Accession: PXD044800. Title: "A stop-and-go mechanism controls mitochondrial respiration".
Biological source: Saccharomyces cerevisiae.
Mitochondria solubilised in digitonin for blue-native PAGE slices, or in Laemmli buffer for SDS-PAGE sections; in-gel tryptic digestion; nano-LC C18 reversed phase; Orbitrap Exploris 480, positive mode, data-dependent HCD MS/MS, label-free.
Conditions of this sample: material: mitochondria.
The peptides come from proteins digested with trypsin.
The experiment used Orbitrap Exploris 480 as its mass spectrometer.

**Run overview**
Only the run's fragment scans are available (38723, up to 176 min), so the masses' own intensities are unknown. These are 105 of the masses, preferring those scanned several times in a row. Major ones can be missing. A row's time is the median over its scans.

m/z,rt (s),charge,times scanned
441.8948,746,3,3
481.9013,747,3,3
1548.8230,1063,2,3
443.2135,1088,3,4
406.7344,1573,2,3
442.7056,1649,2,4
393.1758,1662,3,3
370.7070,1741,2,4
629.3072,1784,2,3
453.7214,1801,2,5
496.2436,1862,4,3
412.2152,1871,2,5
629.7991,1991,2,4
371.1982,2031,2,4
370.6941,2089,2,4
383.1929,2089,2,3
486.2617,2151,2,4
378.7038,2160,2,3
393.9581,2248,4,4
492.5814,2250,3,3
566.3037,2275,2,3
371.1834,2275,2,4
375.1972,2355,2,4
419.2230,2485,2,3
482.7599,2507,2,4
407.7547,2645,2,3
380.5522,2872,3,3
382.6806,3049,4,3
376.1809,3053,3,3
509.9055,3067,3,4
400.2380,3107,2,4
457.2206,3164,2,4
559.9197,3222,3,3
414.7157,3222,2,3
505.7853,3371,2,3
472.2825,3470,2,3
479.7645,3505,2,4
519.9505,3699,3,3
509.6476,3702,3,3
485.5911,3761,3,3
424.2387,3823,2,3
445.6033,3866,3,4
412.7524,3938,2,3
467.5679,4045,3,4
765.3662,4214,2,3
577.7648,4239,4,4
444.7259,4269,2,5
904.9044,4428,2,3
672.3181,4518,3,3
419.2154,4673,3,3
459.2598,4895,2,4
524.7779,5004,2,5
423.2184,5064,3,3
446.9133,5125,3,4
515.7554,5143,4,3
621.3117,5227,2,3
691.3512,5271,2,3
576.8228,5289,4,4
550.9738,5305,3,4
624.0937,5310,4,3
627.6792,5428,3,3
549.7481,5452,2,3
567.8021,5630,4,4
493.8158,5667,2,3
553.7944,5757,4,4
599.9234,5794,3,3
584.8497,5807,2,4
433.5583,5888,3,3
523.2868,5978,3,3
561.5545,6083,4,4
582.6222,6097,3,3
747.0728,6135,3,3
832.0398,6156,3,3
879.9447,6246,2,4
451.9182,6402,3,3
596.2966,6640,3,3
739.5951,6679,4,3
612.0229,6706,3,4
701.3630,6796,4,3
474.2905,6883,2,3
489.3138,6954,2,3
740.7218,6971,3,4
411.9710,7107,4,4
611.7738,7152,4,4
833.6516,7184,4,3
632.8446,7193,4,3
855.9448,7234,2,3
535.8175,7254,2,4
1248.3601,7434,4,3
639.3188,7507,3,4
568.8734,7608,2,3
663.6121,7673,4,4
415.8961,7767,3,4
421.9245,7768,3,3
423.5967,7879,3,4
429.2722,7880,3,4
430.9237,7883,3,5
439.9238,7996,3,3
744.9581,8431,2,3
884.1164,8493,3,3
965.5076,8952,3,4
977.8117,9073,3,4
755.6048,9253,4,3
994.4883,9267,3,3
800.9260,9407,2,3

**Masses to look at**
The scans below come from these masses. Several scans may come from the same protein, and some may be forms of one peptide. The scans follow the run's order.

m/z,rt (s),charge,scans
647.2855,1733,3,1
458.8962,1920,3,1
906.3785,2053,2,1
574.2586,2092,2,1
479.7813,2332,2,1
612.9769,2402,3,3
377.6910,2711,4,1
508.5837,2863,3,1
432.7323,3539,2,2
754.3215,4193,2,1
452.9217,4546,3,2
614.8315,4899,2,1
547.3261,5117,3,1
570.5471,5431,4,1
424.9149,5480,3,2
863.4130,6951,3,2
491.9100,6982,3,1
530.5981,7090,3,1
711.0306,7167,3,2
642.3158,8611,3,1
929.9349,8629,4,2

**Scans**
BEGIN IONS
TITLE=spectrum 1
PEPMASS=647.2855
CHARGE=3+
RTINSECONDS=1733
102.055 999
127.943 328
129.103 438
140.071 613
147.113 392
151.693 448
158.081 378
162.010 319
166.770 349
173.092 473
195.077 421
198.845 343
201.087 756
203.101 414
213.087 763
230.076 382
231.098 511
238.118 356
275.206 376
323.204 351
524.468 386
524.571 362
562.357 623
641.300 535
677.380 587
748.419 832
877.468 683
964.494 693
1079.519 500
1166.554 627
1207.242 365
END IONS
Peak assignments: 102.06 is a1, 129.10 is y1-H2O, 147.11 is y1, 173.09 is TA internal, 201.09 is AE internal, 203.10 is a2, 213.09 is b2-H2O, 230.08 is ND internal, 231.10 is b2, 275.21 is y2, 562.36 is y5, 641.30 is y12++, 677.38 is y6, 748.42 is y7, 877.47 is y8, 964.49 is y9, 1079.52 is y10, 1166.55 is y11
Leading candidate: ETAENNDSDSEADTSVKK - 0.99

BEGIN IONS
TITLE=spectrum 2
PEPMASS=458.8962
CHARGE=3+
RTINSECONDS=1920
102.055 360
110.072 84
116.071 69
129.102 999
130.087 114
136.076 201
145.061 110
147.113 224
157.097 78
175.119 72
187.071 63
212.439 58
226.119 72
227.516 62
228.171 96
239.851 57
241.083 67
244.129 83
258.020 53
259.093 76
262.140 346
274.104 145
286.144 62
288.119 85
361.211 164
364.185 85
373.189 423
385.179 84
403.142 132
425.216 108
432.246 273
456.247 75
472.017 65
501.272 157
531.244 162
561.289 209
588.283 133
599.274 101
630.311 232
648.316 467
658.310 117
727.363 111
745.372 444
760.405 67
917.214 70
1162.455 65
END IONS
Peak assignments: 102.06 is imm(E), 129.10 is y1-H2O, 130.09 is y1-NH3, 145.06 is SG internal, 147.11 is y1, 187.07 is GE internal, 228.17 is b2, 241.08 is EE-H2O internal, 244.13 is y2-H2O, 259.09 is EE internal, 262.14 is y2, 274.10 is SGE internal, 288.12 is SEA internal, 361.21 is y3, 364.19 is b7++, 373.19 is y7++, 432.25 is y4, 501.27 is b5, 561.29 is y5, 630.31 is b6, 648.32 is y6, 727.36 is b7, 745.37 is y7
Leading candidate: VKSGEEPSEAVDK - 0.99

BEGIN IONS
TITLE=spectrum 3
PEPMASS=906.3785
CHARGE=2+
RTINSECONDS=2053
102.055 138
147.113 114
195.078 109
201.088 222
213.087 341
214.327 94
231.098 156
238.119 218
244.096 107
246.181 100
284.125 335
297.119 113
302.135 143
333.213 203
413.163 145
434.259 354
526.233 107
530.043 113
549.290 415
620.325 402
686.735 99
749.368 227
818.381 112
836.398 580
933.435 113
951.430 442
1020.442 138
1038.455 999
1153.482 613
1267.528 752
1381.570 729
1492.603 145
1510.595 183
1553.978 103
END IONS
Against scan 1, this peptide measures about 128.09 Da lighter. Shared peaks include scan 1's b2 and y1. Moved by the same mass: that scan's y5 to 434.26 (y4 here), y6 to 549.29 (y5 here), y7 to 620.33 (y6 here), y8 to 749.37 (y7 here), y9 to 836.40 (y8 here).
Peak assignments: 102.06 is a1, 147.11 is y1, 201.09 is AE internal, 213.09 is b2-H2O, 231.10 is b2, 246.18 is y2, 284.13 is b3-H2O, 302.14 is b3, 333.21 is y3, 413.16 is b4-H2O, 434.26 is y4, 549.29 is y5, 620.33 is y6, 749.37 is y7, 818.38 is y8-H2O, 836.40 is y8, 951.43 is y9, 1020.44 is y10-H2O, 1038.46 is y10, 1153.48 is y11, 1267.53 is y12, 1381.57 is y13, 1492.60 is y14-H2O
Leading candidate: ETAENNDSDSEADTSVK - 0.99

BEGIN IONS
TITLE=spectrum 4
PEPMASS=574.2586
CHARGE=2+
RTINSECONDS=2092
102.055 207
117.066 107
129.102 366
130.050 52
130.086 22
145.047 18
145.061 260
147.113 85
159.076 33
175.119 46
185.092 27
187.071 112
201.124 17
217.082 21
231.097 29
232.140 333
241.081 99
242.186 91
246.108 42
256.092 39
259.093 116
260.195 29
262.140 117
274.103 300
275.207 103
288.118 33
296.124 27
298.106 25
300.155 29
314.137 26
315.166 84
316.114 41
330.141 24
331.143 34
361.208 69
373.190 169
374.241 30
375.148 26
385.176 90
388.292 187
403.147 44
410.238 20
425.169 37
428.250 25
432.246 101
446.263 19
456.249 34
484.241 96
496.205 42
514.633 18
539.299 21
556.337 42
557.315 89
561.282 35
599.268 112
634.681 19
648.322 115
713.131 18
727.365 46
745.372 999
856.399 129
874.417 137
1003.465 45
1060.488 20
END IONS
Against scan 2, this peptide measures about 227.16 Da lighter. Recurring here: that scan's y1, y2, y3, y4, y6, y7 and y7++. Shifted by that mass: that scan's b5 to 274.10 (b3 here), b6 to 403.15 (b4 here).
Peak assignments: 102.06 is imm(E), 117.07 is a2, 129.10 is y1-H2O, 130.09 is y1-NH3, 145.06 is b2, 147.11 is y1, 159.08 is GE-CO internal, 185.09 is PS internal, 187.07 is GE internal, 217.08 is SE internal, 231.10 is EE-CO internal, 241.08 is EE-H2O internal, 246.11 is a3, 256.09 is b3-H2O, 259.09 is EE internal, 262.14 is y2, 274.10 is b3, 288.12 is SEA internal, 296.12 is EPS-H2O internal, 298.11 is GEE-H2O internal, 300.16 is EAV internal, 314.14 is EPS internal, 316.11 is GEE internal, 361.21 is y3, 373.19 is y7++, 403.15 is b4, 432.25 is y4, 484.24 is PSEAV internal, 599.27 is PSEAVD internal, 648.32 is y6, 727.37 is y7-H2O, 745.37 is y7, 856.40 is y8-H2O, 874.42 is y8, 1003.47 is y9, 1060.49 is y10
Leading candidate: SGEEPSEAVDK - 0.99

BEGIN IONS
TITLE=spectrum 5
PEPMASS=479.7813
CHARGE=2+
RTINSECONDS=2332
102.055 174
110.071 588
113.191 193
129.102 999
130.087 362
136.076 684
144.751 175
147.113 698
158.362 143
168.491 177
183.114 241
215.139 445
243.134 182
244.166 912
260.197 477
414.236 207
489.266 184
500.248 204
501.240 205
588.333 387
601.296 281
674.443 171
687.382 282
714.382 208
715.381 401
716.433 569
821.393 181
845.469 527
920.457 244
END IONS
Peak assignments: 102.06 is imm(E), 129.10 is y1-H2O, 130.09 is y1-NH3, 147.11 is y1, 215.14 is a2, 243.13 is b2, 260.20 is y2, 414.24 is y7-H2O++, 489.27 is y4, 588.33 is y5, 716.43 is y6, 845.47 is y7
Leading candidate: IEKVNDLK - 0.99

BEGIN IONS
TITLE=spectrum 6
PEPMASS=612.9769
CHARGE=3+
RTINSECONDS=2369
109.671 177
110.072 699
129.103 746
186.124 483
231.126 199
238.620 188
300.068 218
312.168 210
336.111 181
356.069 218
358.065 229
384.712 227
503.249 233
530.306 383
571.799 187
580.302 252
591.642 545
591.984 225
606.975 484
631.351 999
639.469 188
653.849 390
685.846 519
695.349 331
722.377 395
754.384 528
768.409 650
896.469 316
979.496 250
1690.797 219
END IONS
Peak assignments: 110.07 is imm(H), 186.12 is GK internal, 312.17 is b4-H2O, 384.71 is y6++, 530.31 is y4, 571.80 is y9++, 591.64 is precursor-CH4SO+++, 606.98 is precursor-H2O+++, 631.35 is y5, 653.85 is y11-CH4SO++, 685.85 is y11++, 695.35 is b7, 722.38 is y12-CH4SO++, 754.38 is y12++, 768.41 is y6, 896.47 is y7
Leading candidate: GSGKHDLVM[Oxidation]QHTLQNR - 0.90

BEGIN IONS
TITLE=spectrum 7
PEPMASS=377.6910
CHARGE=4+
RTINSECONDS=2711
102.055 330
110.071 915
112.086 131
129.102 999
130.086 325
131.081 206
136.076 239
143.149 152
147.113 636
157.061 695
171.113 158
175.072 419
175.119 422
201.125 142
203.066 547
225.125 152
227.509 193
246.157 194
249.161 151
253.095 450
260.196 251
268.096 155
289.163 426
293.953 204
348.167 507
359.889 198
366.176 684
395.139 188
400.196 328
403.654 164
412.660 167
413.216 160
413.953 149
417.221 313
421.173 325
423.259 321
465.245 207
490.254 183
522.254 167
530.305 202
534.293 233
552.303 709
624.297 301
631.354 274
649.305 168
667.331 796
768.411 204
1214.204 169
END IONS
Against scan 6, this peptide measures about 329.17 Da lighter. The peaks in common include scan 6's y4, y5 and y6. Moved by the same mass: scan 6's b7 to 366.18 (b3 here).
Peak assignments: 110.07 is imm(H), 112.09 is imm(R-NH3), 175.12 is y1, 253.10 is b2, 289.16 is y2, 348.17 is b3-H2O, 366.18 is b3, 400.20 is y3-NH3, 417.22 is y3, 465.25 is b4, 490.25 is y8-CH4SO++, 522.25 is y8++, 530.31 is y4, 631.35 is y5, 667.33 is b11++, 768.41 is y6
Leading candidate: HDLVM[Oxidation]QHTLQNR - 0.99

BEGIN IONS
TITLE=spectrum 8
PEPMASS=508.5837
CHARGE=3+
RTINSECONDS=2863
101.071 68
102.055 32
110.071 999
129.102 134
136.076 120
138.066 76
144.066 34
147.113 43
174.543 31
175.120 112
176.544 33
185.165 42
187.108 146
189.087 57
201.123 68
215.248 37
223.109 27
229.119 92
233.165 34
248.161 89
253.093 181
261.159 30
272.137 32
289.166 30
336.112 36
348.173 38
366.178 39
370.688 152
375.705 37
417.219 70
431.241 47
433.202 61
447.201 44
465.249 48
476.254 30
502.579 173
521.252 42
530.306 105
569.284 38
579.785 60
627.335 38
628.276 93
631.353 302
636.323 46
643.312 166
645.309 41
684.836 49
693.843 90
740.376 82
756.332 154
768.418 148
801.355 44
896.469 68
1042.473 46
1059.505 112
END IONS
Compared with scan 7, this peptide measures about 15.99 Da heavier. Recurring here: scan 7's b3, b4, y1, y2, y3, y4, y5 and y6.
Peak assignments: 101.07 is imm(Q), 110.07 is imm(H), 175.12 is y1, 201.12 is DL-CO internal, 229.12 is DL internal, 253.09 is b2, 272.14 is y2-NH3, 289.17 is y2, 348.17 is b3-H2O, 366.18 is b3, 375.71 is y6-H2O++, 417.22 is y3, 447.20 is b7++, 465.25 is b4, 502.58 is precursor-H2O+++, 521.25 is y8-H2O++, 530.31 is y4, 579.79 is y9++, 627.34 is y10-H2O++, 628.28 is b5, 631.35 is y5, 636.32 is y10++, 684.84 is y11-H2O++, 693.84 is y11++, 756.33 is b6, 768.42 is y6, 896.47 is y7, 1042.47 is y8-NH3, 1059.51 is y8
Leading candidate: HDLVM[Dioxidation]QHTLQNR - 0.90

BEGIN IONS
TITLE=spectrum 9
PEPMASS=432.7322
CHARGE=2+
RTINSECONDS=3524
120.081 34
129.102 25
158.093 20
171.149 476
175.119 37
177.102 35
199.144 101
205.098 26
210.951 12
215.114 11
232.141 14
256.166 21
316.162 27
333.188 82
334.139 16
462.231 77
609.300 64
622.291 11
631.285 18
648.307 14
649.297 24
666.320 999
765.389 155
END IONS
Peak assignments: 120.08 is imm(F), 158.09 is y1-NH3, 171.15 is a2, 175.12 is y1, 177.10 is GF-CO internal, 199.14 is b2, 205.10 is GF internal, 215.11 is y2-NH3, 232.14 is y2, 256.17 is b3, 316.16 is y3-NH3, 333.19 is y3, 334.14 is GFE internal, 462.23 is y4, 609.30 is y5, 648.31 is y6-H2O, 649.30 is y6-NH3, 666.32 is y6, 765.39 is y7
Leading candidate: VVGFETGR - 0.99

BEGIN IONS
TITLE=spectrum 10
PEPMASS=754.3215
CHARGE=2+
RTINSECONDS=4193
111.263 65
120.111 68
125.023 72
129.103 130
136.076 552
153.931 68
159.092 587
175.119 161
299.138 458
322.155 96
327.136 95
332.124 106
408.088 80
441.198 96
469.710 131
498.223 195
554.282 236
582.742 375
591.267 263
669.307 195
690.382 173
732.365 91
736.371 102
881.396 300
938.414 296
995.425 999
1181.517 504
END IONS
Peak assignments: 136.08 is imm(Y), 159.09 is imm(W), 175.12 is y1, 299.14 is a2, 327.14 is b2, 441.20 is y7++, 469.71 is y8++, 498.22 is y9++, 554.28 is y4, 582.74 is y10-NH3++, 591.27 is y10++, 669.31 is y5, 881.40 is y7, 938.41 is y8, 995.43 is y9, 1181.52 is y10
Leading candidate: YYWGGPDDNHQR - 0.99

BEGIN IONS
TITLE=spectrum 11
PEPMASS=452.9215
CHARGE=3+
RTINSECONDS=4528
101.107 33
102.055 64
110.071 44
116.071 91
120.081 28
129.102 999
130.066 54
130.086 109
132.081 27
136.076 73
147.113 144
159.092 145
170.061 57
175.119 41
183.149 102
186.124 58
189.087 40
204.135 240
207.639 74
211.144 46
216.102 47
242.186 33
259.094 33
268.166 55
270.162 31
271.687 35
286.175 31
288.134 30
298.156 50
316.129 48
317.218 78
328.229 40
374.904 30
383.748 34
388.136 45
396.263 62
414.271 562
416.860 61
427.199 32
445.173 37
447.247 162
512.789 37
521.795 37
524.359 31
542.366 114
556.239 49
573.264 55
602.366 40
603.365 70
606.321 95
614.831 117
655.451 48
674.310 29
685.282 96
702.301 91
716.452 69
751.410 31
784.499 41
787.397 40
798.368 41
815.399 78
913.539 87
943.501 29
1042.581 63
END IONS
Peak assignments: 101.11 is a1, 102.06 is imm(E), 129.10 is y1-H2O, 130.09 is y1-NH3, 147.11 is y1, 159.09 is imm(W), 183.15 is PL-CO internal, 186.12 is y2-H2O, 204.14 is y2, 207.64 is y4++, 211.14 is PL internal, 242.19 is LK internal, 259.09 is EE internal, 268.17 is PLG internal, 271.69 is y5++, 288.13 is WE-CO internal, 298.16 is b2-NH3, 316.13 is WE internal, 317.22 is y3, 328.23 is y6++, 383.75 is y7-H2O++, 388.14 is EEE internal, 396.26 is y4-H2O, 414.27 is y4, 427.20 is b3-NH3, 445.17 is WEE internal, 447.25 is precursor-NH3+++, 512.79 is y9-H2O++, 521.80 is y9++, 542.37 is y5, 556.24 is b4-NH3, 573.26 is b4, 606.32 is y10-NH3++, 614.83 is y10++, 655.45 is y6, 674.31 is a5, 685.28 is b5-NH3, 702.30 is b5, 784.50 is y7, 787.40 is a6, 798.37 is b6-NH3, 815.40 is b6, 913.54 is y8, 943.50 is b7, 1042.58 is y9
Leading candidate: KWEEELKPLGK - 0.99

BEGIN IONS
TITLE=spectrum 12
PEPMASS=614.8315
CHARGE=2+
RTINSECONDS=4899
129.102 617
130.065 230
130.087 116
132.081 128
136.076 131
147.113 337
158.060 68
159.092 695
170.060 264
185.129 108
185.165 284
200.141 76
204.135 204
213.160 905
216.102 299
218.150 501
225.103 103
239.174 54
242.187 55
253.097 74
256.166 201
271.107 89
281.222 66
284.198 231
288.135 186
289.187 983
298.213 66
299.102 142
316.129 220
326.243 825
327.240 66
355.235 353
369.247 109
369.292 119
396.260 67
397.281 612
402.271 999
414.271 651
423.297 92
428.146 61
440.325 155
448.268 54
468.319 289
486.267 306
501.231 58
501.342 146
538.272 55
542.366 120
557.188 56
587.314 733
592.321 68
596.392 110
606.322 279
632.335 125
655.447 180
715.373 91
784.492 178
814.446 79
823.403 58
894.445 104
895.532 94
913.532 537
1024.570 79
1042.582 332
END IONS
Relative to scan 11, the neutral mass is about 128.09 Da lighter. Shared peaks include that scan's y1, y2, y4, y5, y6, y7, y8 and y9.
Peak assignments: 129.10 is y1-H2O, 130.09 is y1-NH3, 147.11 is y1, 159.09 is imm(W), 204.14 is y2, 288.14 is a2, 316.13 is b2, 396.26 is y4-H2O, 414.27 is y4, 448.27 is y8-H2O++, 542.37 is y5, 606.32 is precursor-NH3++, 655.45 is y6, 784.49 is y7, 894.45 is b7-H2O, 895.53 is y8-H2O, 913.53 is y8, 1024.57 is y9-H2O, 1042.58 is y9
Leading candidate: WEEELKPLGK - 0.99

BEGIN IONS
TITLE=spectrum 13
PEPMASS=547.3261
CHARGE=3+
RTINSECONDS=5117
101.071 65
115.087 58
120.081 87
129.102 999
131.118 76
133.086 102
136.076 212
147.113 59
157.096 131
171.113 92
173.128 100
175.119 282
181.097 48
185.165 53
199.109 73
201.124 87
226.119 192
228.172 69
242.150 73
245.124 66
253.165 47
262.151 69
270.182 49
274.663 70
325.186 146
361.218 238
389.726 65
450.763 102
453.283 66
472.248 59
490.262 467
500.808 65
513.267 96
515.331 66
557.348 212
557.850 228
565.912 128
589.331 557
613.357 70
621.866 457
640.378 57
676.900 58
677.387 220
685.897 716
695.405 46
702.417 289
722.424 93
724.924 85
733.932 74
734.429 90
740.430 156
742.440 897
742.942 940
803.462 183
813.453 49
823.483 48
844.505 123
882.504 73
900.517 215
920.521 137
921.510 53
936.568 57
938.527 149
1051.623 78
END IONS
Peak assignments: 101.07 is imm(Q), 129.10 is a2, 136.08 is imm(Y), 157.10 is b2, 175.12 is y1, 242.15 is LQ internal, 270.18 is b3, 274.66 is y4++, 500.81 is y8++, 557.35 is y9++, 557.85 is y9++ M+1, 613.36 is y10-NH3++, 621.87 is y10++, 676.90 is y11-H2O++, 677.39 is y11-NH3++, 685.90 is y11++, 724.92 is b13-NH3++, 733.93 is y12-NH3++, 734.43 is y12-NH3++ M+1, 742.44 is y12++, 742.94 is y12++ M+1, 844.51 is y7
Leading candidate: GVLQEIRPAKPLYR - 0.99

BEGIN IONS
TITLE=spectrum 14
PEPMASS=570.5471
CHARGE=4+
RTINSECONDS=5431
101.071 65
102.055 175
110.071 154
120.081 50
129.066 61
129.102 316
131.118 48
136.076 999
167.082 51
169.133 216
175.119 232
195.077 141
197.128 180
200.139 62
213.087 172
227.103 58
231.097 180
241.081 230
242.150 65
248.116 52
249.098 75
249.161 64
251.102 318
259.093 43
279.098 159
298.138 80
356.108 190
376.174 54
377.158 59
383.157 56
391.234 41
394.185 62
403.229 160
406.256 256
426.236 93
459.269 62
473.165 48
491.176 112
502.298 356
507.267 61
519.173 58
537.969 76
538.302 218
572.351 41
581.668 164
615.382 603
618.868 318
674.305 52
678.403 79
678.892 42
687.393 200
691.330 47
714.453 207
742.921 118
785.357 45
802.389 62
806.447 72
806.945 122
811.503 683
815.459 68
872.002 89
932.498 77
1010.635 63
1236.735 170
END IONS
Peak assignments: 101.07 is imm(Q), 102.06 is a1, 110.07 is imm(H), 136.08 is imm(Y), 169.13 is PV-CO internal, 175.12 is y1, 197.13 is PV internal, 200.14 is AK internal, 227.10 is PE internal, 231.10 is a2, 241.08 is b2-H2O, 242.15 is LQ internal, 251.10 is DY-CO internal, 259.09 is b2, 279.10 is DY internal, 298.14 is PEA internal, 356.11 is b3-H2O, 394.19 is QQH internal, 403.23 is y3, 406.26 is y7++, 426.24 is PEAK internal, 502.30 is y4, 507.27 is LQQH internal, 519.17 is b4-H2O, 581.67 is y15+++, 615.38 is y5, 618.87 is y11++, 678.89 is y12-NH3++, 687.39 is y12++, 714.45 is y6, 742.92 is y13-NH3++, 806.45 is y14-H2O++, 806.95 is y14-NH3++, 811.50 is y7, 815.46 is y14++, 872.00 is y15++, 1010.64 is y9, 1236.74 is y11
Leading candidate: EEDYLQQHPEAKPVIVIDR - 0.99

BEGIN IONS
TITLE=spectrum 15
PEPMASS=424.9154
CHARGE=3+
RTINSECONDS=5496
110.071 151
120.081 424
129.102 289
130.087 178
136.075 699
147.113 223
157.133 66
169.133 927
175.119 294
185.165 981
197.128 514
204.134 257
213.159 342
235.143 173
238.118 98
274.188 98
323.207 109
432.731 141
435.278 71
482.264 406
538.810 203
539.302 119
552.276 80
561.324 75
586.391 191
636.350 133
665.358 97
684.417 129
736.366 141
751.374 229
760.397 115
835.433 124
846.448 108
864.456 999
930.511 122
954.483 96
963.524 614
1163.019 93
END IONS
Peak assignments: 120.08 is imm(F), 129.10 is y1-H2O, 130.09 is y1-NH3, 147.11 is y1, 169.13 is a2, 185.17 is VI-CO internal, 197.13 is b2, 204.13 is y2, 213.16 is VI internal, 432.73 is y7++, 482.26 is y8++, 538.81 is y9++, 636.35 is y5, 751.37 is y6, 846.45 is y7-H2O, 864.46 is y7, 963.52 is y8
Leading candidate: PVIVIDRFEGK - 0.99

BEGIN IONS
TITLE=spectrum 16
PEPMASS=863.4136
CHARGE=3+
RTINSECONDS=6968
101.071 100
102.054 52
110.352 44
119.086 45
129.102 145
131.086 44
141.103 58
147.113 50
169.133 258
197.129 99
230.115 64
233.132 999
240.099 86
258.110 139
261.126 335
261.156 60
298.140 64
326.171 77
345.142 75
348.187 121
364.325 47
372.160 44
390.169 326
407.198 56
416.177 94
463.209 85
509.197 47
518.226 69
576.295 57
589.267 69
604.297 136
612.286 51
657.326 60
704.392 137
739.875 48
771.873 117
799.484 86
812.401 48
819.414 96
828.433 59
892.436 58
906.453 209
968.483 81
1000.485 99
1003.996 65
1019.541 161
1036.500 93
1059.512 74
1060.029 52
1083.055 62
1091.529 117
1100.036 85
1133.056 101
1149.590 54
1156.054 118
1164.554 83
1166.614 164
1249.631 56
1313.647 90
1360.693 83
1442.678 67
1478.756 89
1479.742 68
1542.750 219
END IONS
Peak assignments: 101.07 is imm(Q), 102.05 is imm(E), 129.10 is y1-H2O, 147.11 is y1, 197.13 is b2-CH4SO, 230.12 is TQ internal, 233.13 is a2, 240.10 is EQ-H2O internal, 258.11 is EQ internal, 261.13 is b2, 261.16 is y2, 326.17 is b3-CH4SO, 345.14 is SEQ internal, 348.19 is y3, 372.16 is b3-H2O, 390.17 is b3, 416.18 is EQAS internal, 463.21 is y4, 518.23 is b4, 576.30 is y5, 589.27 is b5, 657.33 is y11++, 704.39 is y6, 739.88 is y13-CH4SO++, 771.87 is y13++, 819.41 is y7, 828.43 is y14++, 892.44 is y15++, 906.45 is y8, 968.48 is y17-CH4SO++, 1000.49 is y17++, 1019.54 is y9, 1091.53 is y19-NH3++, 1100.04 is y19++, 1149.59 is y10-NH3, 1156.05 is y20-NH3++, 1164.55 is b20++, 1166.61 is y10, 1313.65 is y11, 1478.76 is y13-CH4SO, 1542.75 is y13
Leading candidate: M[Oxidation]IEQASEQITQM[Oxidation]FLSDKIDSNK - 0.99

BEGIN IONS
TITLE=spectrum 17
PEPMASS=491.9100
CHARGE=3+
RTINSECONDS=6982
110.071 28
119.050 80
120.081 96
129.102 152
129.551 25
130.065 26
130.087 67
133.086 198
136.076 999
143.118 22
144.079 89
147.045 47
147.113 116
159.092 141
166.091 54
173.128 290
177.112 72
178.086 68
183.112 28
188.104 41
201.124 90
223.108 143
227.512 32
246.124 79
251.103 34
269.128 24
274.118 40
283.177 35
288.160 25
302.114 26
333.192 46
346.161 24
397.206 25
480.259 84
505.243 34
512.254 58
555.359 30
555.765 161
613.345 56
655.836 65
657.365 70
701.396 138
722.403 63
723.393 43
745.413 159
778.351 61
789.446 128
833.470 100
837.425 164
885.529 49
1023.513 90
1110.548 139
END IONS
Peak assignments: 120.08 is imm(F), 129.10 is y1-H2O, 130.09 is y1-NH3, 136.08 is imm(Y), 147.11 is y1, 159.09 is imm(W), 173.13 is SL-CO internal, 183.11 is SL-H2O internal, 201.12 is SL internal, 223.11 is a2, 246.12 is SW-CO internal, 251.10 is b2, 274.12 is SW internal, 302.11 is WD internal, 333.19 is y2, 480.26 is y3, 505.24 is DNKF internal, 512.25 is y7++, 555.77 is y8++, 655.84 is y10++, 722.40 is y5, 837.43 is y6, 1023.51 is y7, 1110.55 is y8
Leading candidate: YSLSWDNKFWK - 0.99

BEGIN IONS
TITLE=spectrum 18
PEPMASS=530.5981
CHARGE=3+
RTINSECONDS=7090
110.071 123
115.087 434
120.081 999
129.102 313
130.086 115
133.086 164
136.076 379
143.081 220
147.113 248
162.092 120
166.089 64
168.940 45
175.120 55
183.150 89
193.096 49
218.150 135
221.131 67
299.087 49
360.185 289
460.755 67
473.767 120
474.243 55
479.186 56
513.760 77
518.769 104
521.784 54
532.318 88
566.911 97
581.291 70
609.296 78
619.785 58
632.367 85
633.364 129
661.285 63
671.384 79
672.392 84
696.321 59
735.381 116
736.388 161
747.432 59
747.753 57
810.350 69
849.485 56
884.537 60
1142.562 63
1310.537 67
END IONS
Peak assignments: 115.09 is a2, 120.08 is imm(F), 129.10 is y1-H2O, 130.09 is y1-NH3, 136.08 is imm(Y), 143.08 is b2, 147.11 is y1, 218.15 is y2, 518.77 is y9++, 581.29 is y5, 696.32 is y6, 810.35 is y7
Leading candidate: AAFTYLINDPELAK, carrying an aluminium ion in place of three protons (+23.958 Da) at an undetermined site - 0.90

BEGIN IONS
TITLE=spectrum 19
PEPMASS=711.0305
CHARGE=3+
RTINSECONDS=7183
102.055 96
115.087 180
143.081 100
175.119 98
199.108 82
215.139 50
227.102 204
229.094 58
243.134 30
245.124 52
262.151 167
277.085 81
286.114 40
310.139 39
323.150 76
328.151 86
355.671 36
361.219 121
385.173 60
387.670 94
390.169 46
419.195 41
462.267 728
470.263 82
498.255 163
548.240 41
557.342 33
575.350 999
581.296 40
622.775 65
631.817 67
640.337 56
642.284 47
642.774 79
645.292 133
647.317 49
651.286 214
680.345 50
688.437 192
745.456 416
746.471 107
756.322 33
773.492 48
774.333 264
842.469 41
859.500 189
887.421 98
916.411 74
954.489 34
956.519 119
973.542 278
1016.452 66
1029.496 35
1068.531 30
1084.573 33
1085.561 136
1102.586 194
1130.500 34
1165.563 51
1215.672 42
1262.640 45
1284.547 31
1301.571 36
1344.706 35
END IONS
Peak assignments: 102.06 is imm(E), 115.09 is a2, 143.08 is b2, 175.12 is y1, 199.11 is PE-CO internal, 215.14 is IT internal, 227.10 is PE internal, 229.09 is NN internal, 243.13 is EL internal, 245.12 is y2-NH3, 262.15 is y2, 277.09 is M[Oxidation]E internal, 286.11 is NNG internal, 310.14 is PET-H2O internal, 328.15 is PET internal, 361.22 is y3, 385.17 is PETG internal, 390.17 is IM[Oxidation]E internal, 419.20 is TGIM[Oxidation] internal, 462.27 is y4, 498.26 is PETGI internal, 557.34 is y5-H2O, 575.35 is y5, 640.34 is b7, 645.29 is PETGIM[Oxidation] internal, 688.44 is y6, 745.46 is y7, 842.47 is y8-NH3, 859.50 is y8, 916.41 is b9, 956.52 is y9-NH3, 973.54 is y9, 1029.50 is b10, 1084.57 is y10-H2O, 1085.56 is y10-NH3, 1102.59 is y10, 1215.67 is y11, 1344.71 is y12
Leading candidate: AAPETGIM[Oxidation]ELENNGLITVSR - 0.99

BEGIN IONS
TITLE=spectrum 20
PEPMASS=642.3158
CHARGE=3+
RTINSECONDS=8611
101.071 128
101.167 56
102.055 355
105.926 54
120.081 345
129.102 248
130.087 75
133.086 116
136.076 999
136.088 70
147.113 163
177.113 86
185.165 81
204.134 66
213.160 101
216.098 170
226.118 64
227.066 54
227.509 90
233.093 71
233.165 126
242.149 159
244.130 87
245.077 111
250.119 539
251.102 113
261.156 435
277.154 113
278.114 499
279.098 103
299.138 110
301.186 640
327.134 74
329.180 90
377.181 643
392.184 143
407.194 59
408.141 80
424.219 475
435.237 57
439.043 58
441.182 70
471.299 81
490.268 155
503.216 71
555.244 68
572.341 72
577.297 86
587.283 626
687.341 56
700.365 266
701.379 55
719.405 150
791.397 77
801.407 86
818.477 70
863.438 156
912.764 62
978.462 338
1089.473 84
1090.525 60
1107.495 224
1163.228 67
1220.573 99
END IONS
Peak assignments: 101.07 is imm(Q), 102.06 is imm(E), 129.10 is y1-H2O, 130.09 is y1-NH3, 136.08 is imm(Y), 147.11 is y1, 185.17 is VL-CO internal, 213.16 is VL internal, 216.10 is SQ internal, 227.07 is ED-H2O internal, 242.15 is QL internal, 244.13 is y2-NH3, 245.08 is ED internal, 250.12 is a2, 251.10 is DY-CO internal, 261.16 is y2, 277.15 is YL internal, 278.11 is b2, 279.10 is DY internal, 299.14 is YY-CO internal, 327.13 is YY internal, 329.18 is LSQ internal, 377.18 is b3, 392.18 is DYL internal, 407.19 is y3-NH3, 408.14 is EDY internal, 424.22 is y3, 490.27 is b4, 555.24 is DYLY internal, 577.30 is b5, 587.28 is y4, 687.34 is b6-H2O, 700.37 is y5, 801.41 is b7-NH3, 863.44 is y6, 978.46 is y7, 1089.47 is y8-H2O, 1107.50 is y8, 1220.57 is y9
Leading candidate: NYVLSQLEDYLYYNK - 0.99

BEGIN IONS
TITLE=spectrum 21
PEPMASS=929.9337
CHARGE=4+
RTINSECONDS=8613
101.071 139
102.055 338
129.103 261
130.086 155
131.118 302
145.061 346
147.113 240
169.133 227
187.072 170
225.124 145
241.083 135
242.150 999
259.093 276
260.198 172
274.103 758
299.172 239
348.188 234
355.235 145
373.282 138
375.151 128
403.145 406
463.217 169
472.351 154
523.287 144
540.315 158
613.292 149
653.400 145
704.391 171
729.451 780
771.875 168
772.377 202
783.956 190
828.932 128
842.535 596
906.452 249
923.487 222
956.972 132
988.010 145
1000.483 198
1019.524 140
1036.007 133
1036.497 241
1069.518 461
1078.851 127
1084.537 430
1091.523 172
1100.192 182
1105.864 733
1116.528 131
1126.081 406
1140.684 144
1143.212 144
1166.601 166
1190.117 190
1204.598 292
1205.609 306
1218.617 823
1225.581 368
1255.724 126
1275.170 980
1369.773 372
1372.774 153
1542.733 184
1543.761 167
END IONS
Relative to scan 16, this peptide measures about 1128.49 Da heavier. Recurring here: that scan's y4, y6, y8, y9, y10, y13, y13++ and y17++.
Peak assignments: 101.07 is imm(Q), 102.06 is imm(E), 129.10 is y1-H2O, 130.09 is y1-NH3, 145.06 is b2, 147.11 is y1, 274.10 is b3, 348.19 is y3, 375.15 is a4, 403.15 is b4, 463.22 is y4, 704.39 is y6, 771.88 is y13++, 772.38 is y13++ M+1, 906.45 is y8, 956.97 is y16++, 1000.48 is y17++, 1019.52 is y9, 1036.01 is y18++, 1091.52 is y19-NH3++, 1166.60 is y10, 1542.73 is y13
Leading candidate: SGEEPSEAVDKM[Oxidation]IEQASEQITQM[Oxidation]FLSDKIDSNK - 0.90

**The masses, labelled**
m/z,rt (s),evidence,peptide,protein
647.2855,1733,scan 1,ETAENNDSDSEADTSVKK,YME2
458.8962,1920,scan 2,VKSGEEPSEAVDK,YME2
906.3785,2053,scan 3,ETAENNDSDSEADTSVK,YME2
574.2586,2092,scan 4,SGEEPSEAVDK,YME2
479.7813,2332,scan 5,IEKVNDLK,YME2
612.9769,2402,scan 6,GSGKHDLVM[Oxidation]QHTLQNR,YME2
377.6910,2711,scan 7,HDLVM[Oxidation]QHTLQNR,YME2
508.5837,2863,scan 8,HDLVM[Dioxidation]QHTLQNR,YME2
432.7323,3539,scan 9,VVGFETGR,YME2
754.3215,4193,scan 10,YYWGGPDDNHQR,YME2
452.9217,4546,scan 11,KWEEELKPLGK,YME2
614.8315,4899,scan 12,WEEELKPLGK,YME2
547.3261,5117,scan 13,GVLQEIRPAKPLYR,YME2
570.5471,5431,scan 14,EEDYLQQHPEAKPVIVIDR,YME2
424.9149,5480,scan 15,PVIVIDRFEGK,YME2
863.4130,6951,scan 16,M[Oxidation]IEQASEQITQM[Oxidation]FLSDKIDSNK,YME2
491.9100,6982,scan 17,YSLSWDNKFWK,YME2
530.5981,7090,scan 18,AAFTYLINDPELAK with an aluminium ion in place of three protons (+23.958 Da); the site is not settled,YME2
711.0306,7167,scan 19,AAPETGIM[Oxidation]ELENNGLITVSR,YME2
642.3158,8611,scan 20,NYVLSQLEDYLYYNK,YME2
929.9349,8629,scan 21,SGEEPSEAVDKM[Oxidation]IEQASEQITQM[Oxidation]FLSDKIDSNK,YME2

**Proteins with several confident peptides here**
- Scans 1, 2, 3, 4, 5, 6, 7, 8, 9, 10, 11, 12, 13, 14, 15, 16, 17, 18, 19, 20 and 21: 20 peptides of Mitochondrial escape protein 2 (YME2, P32843). These scans cover residues 321-331, 346-357, 365-372, 390-405, 505-527, 590-604, 619-636, 670-704, 734-753, 756-783, 793-800 and 803-813 of its 850 residues.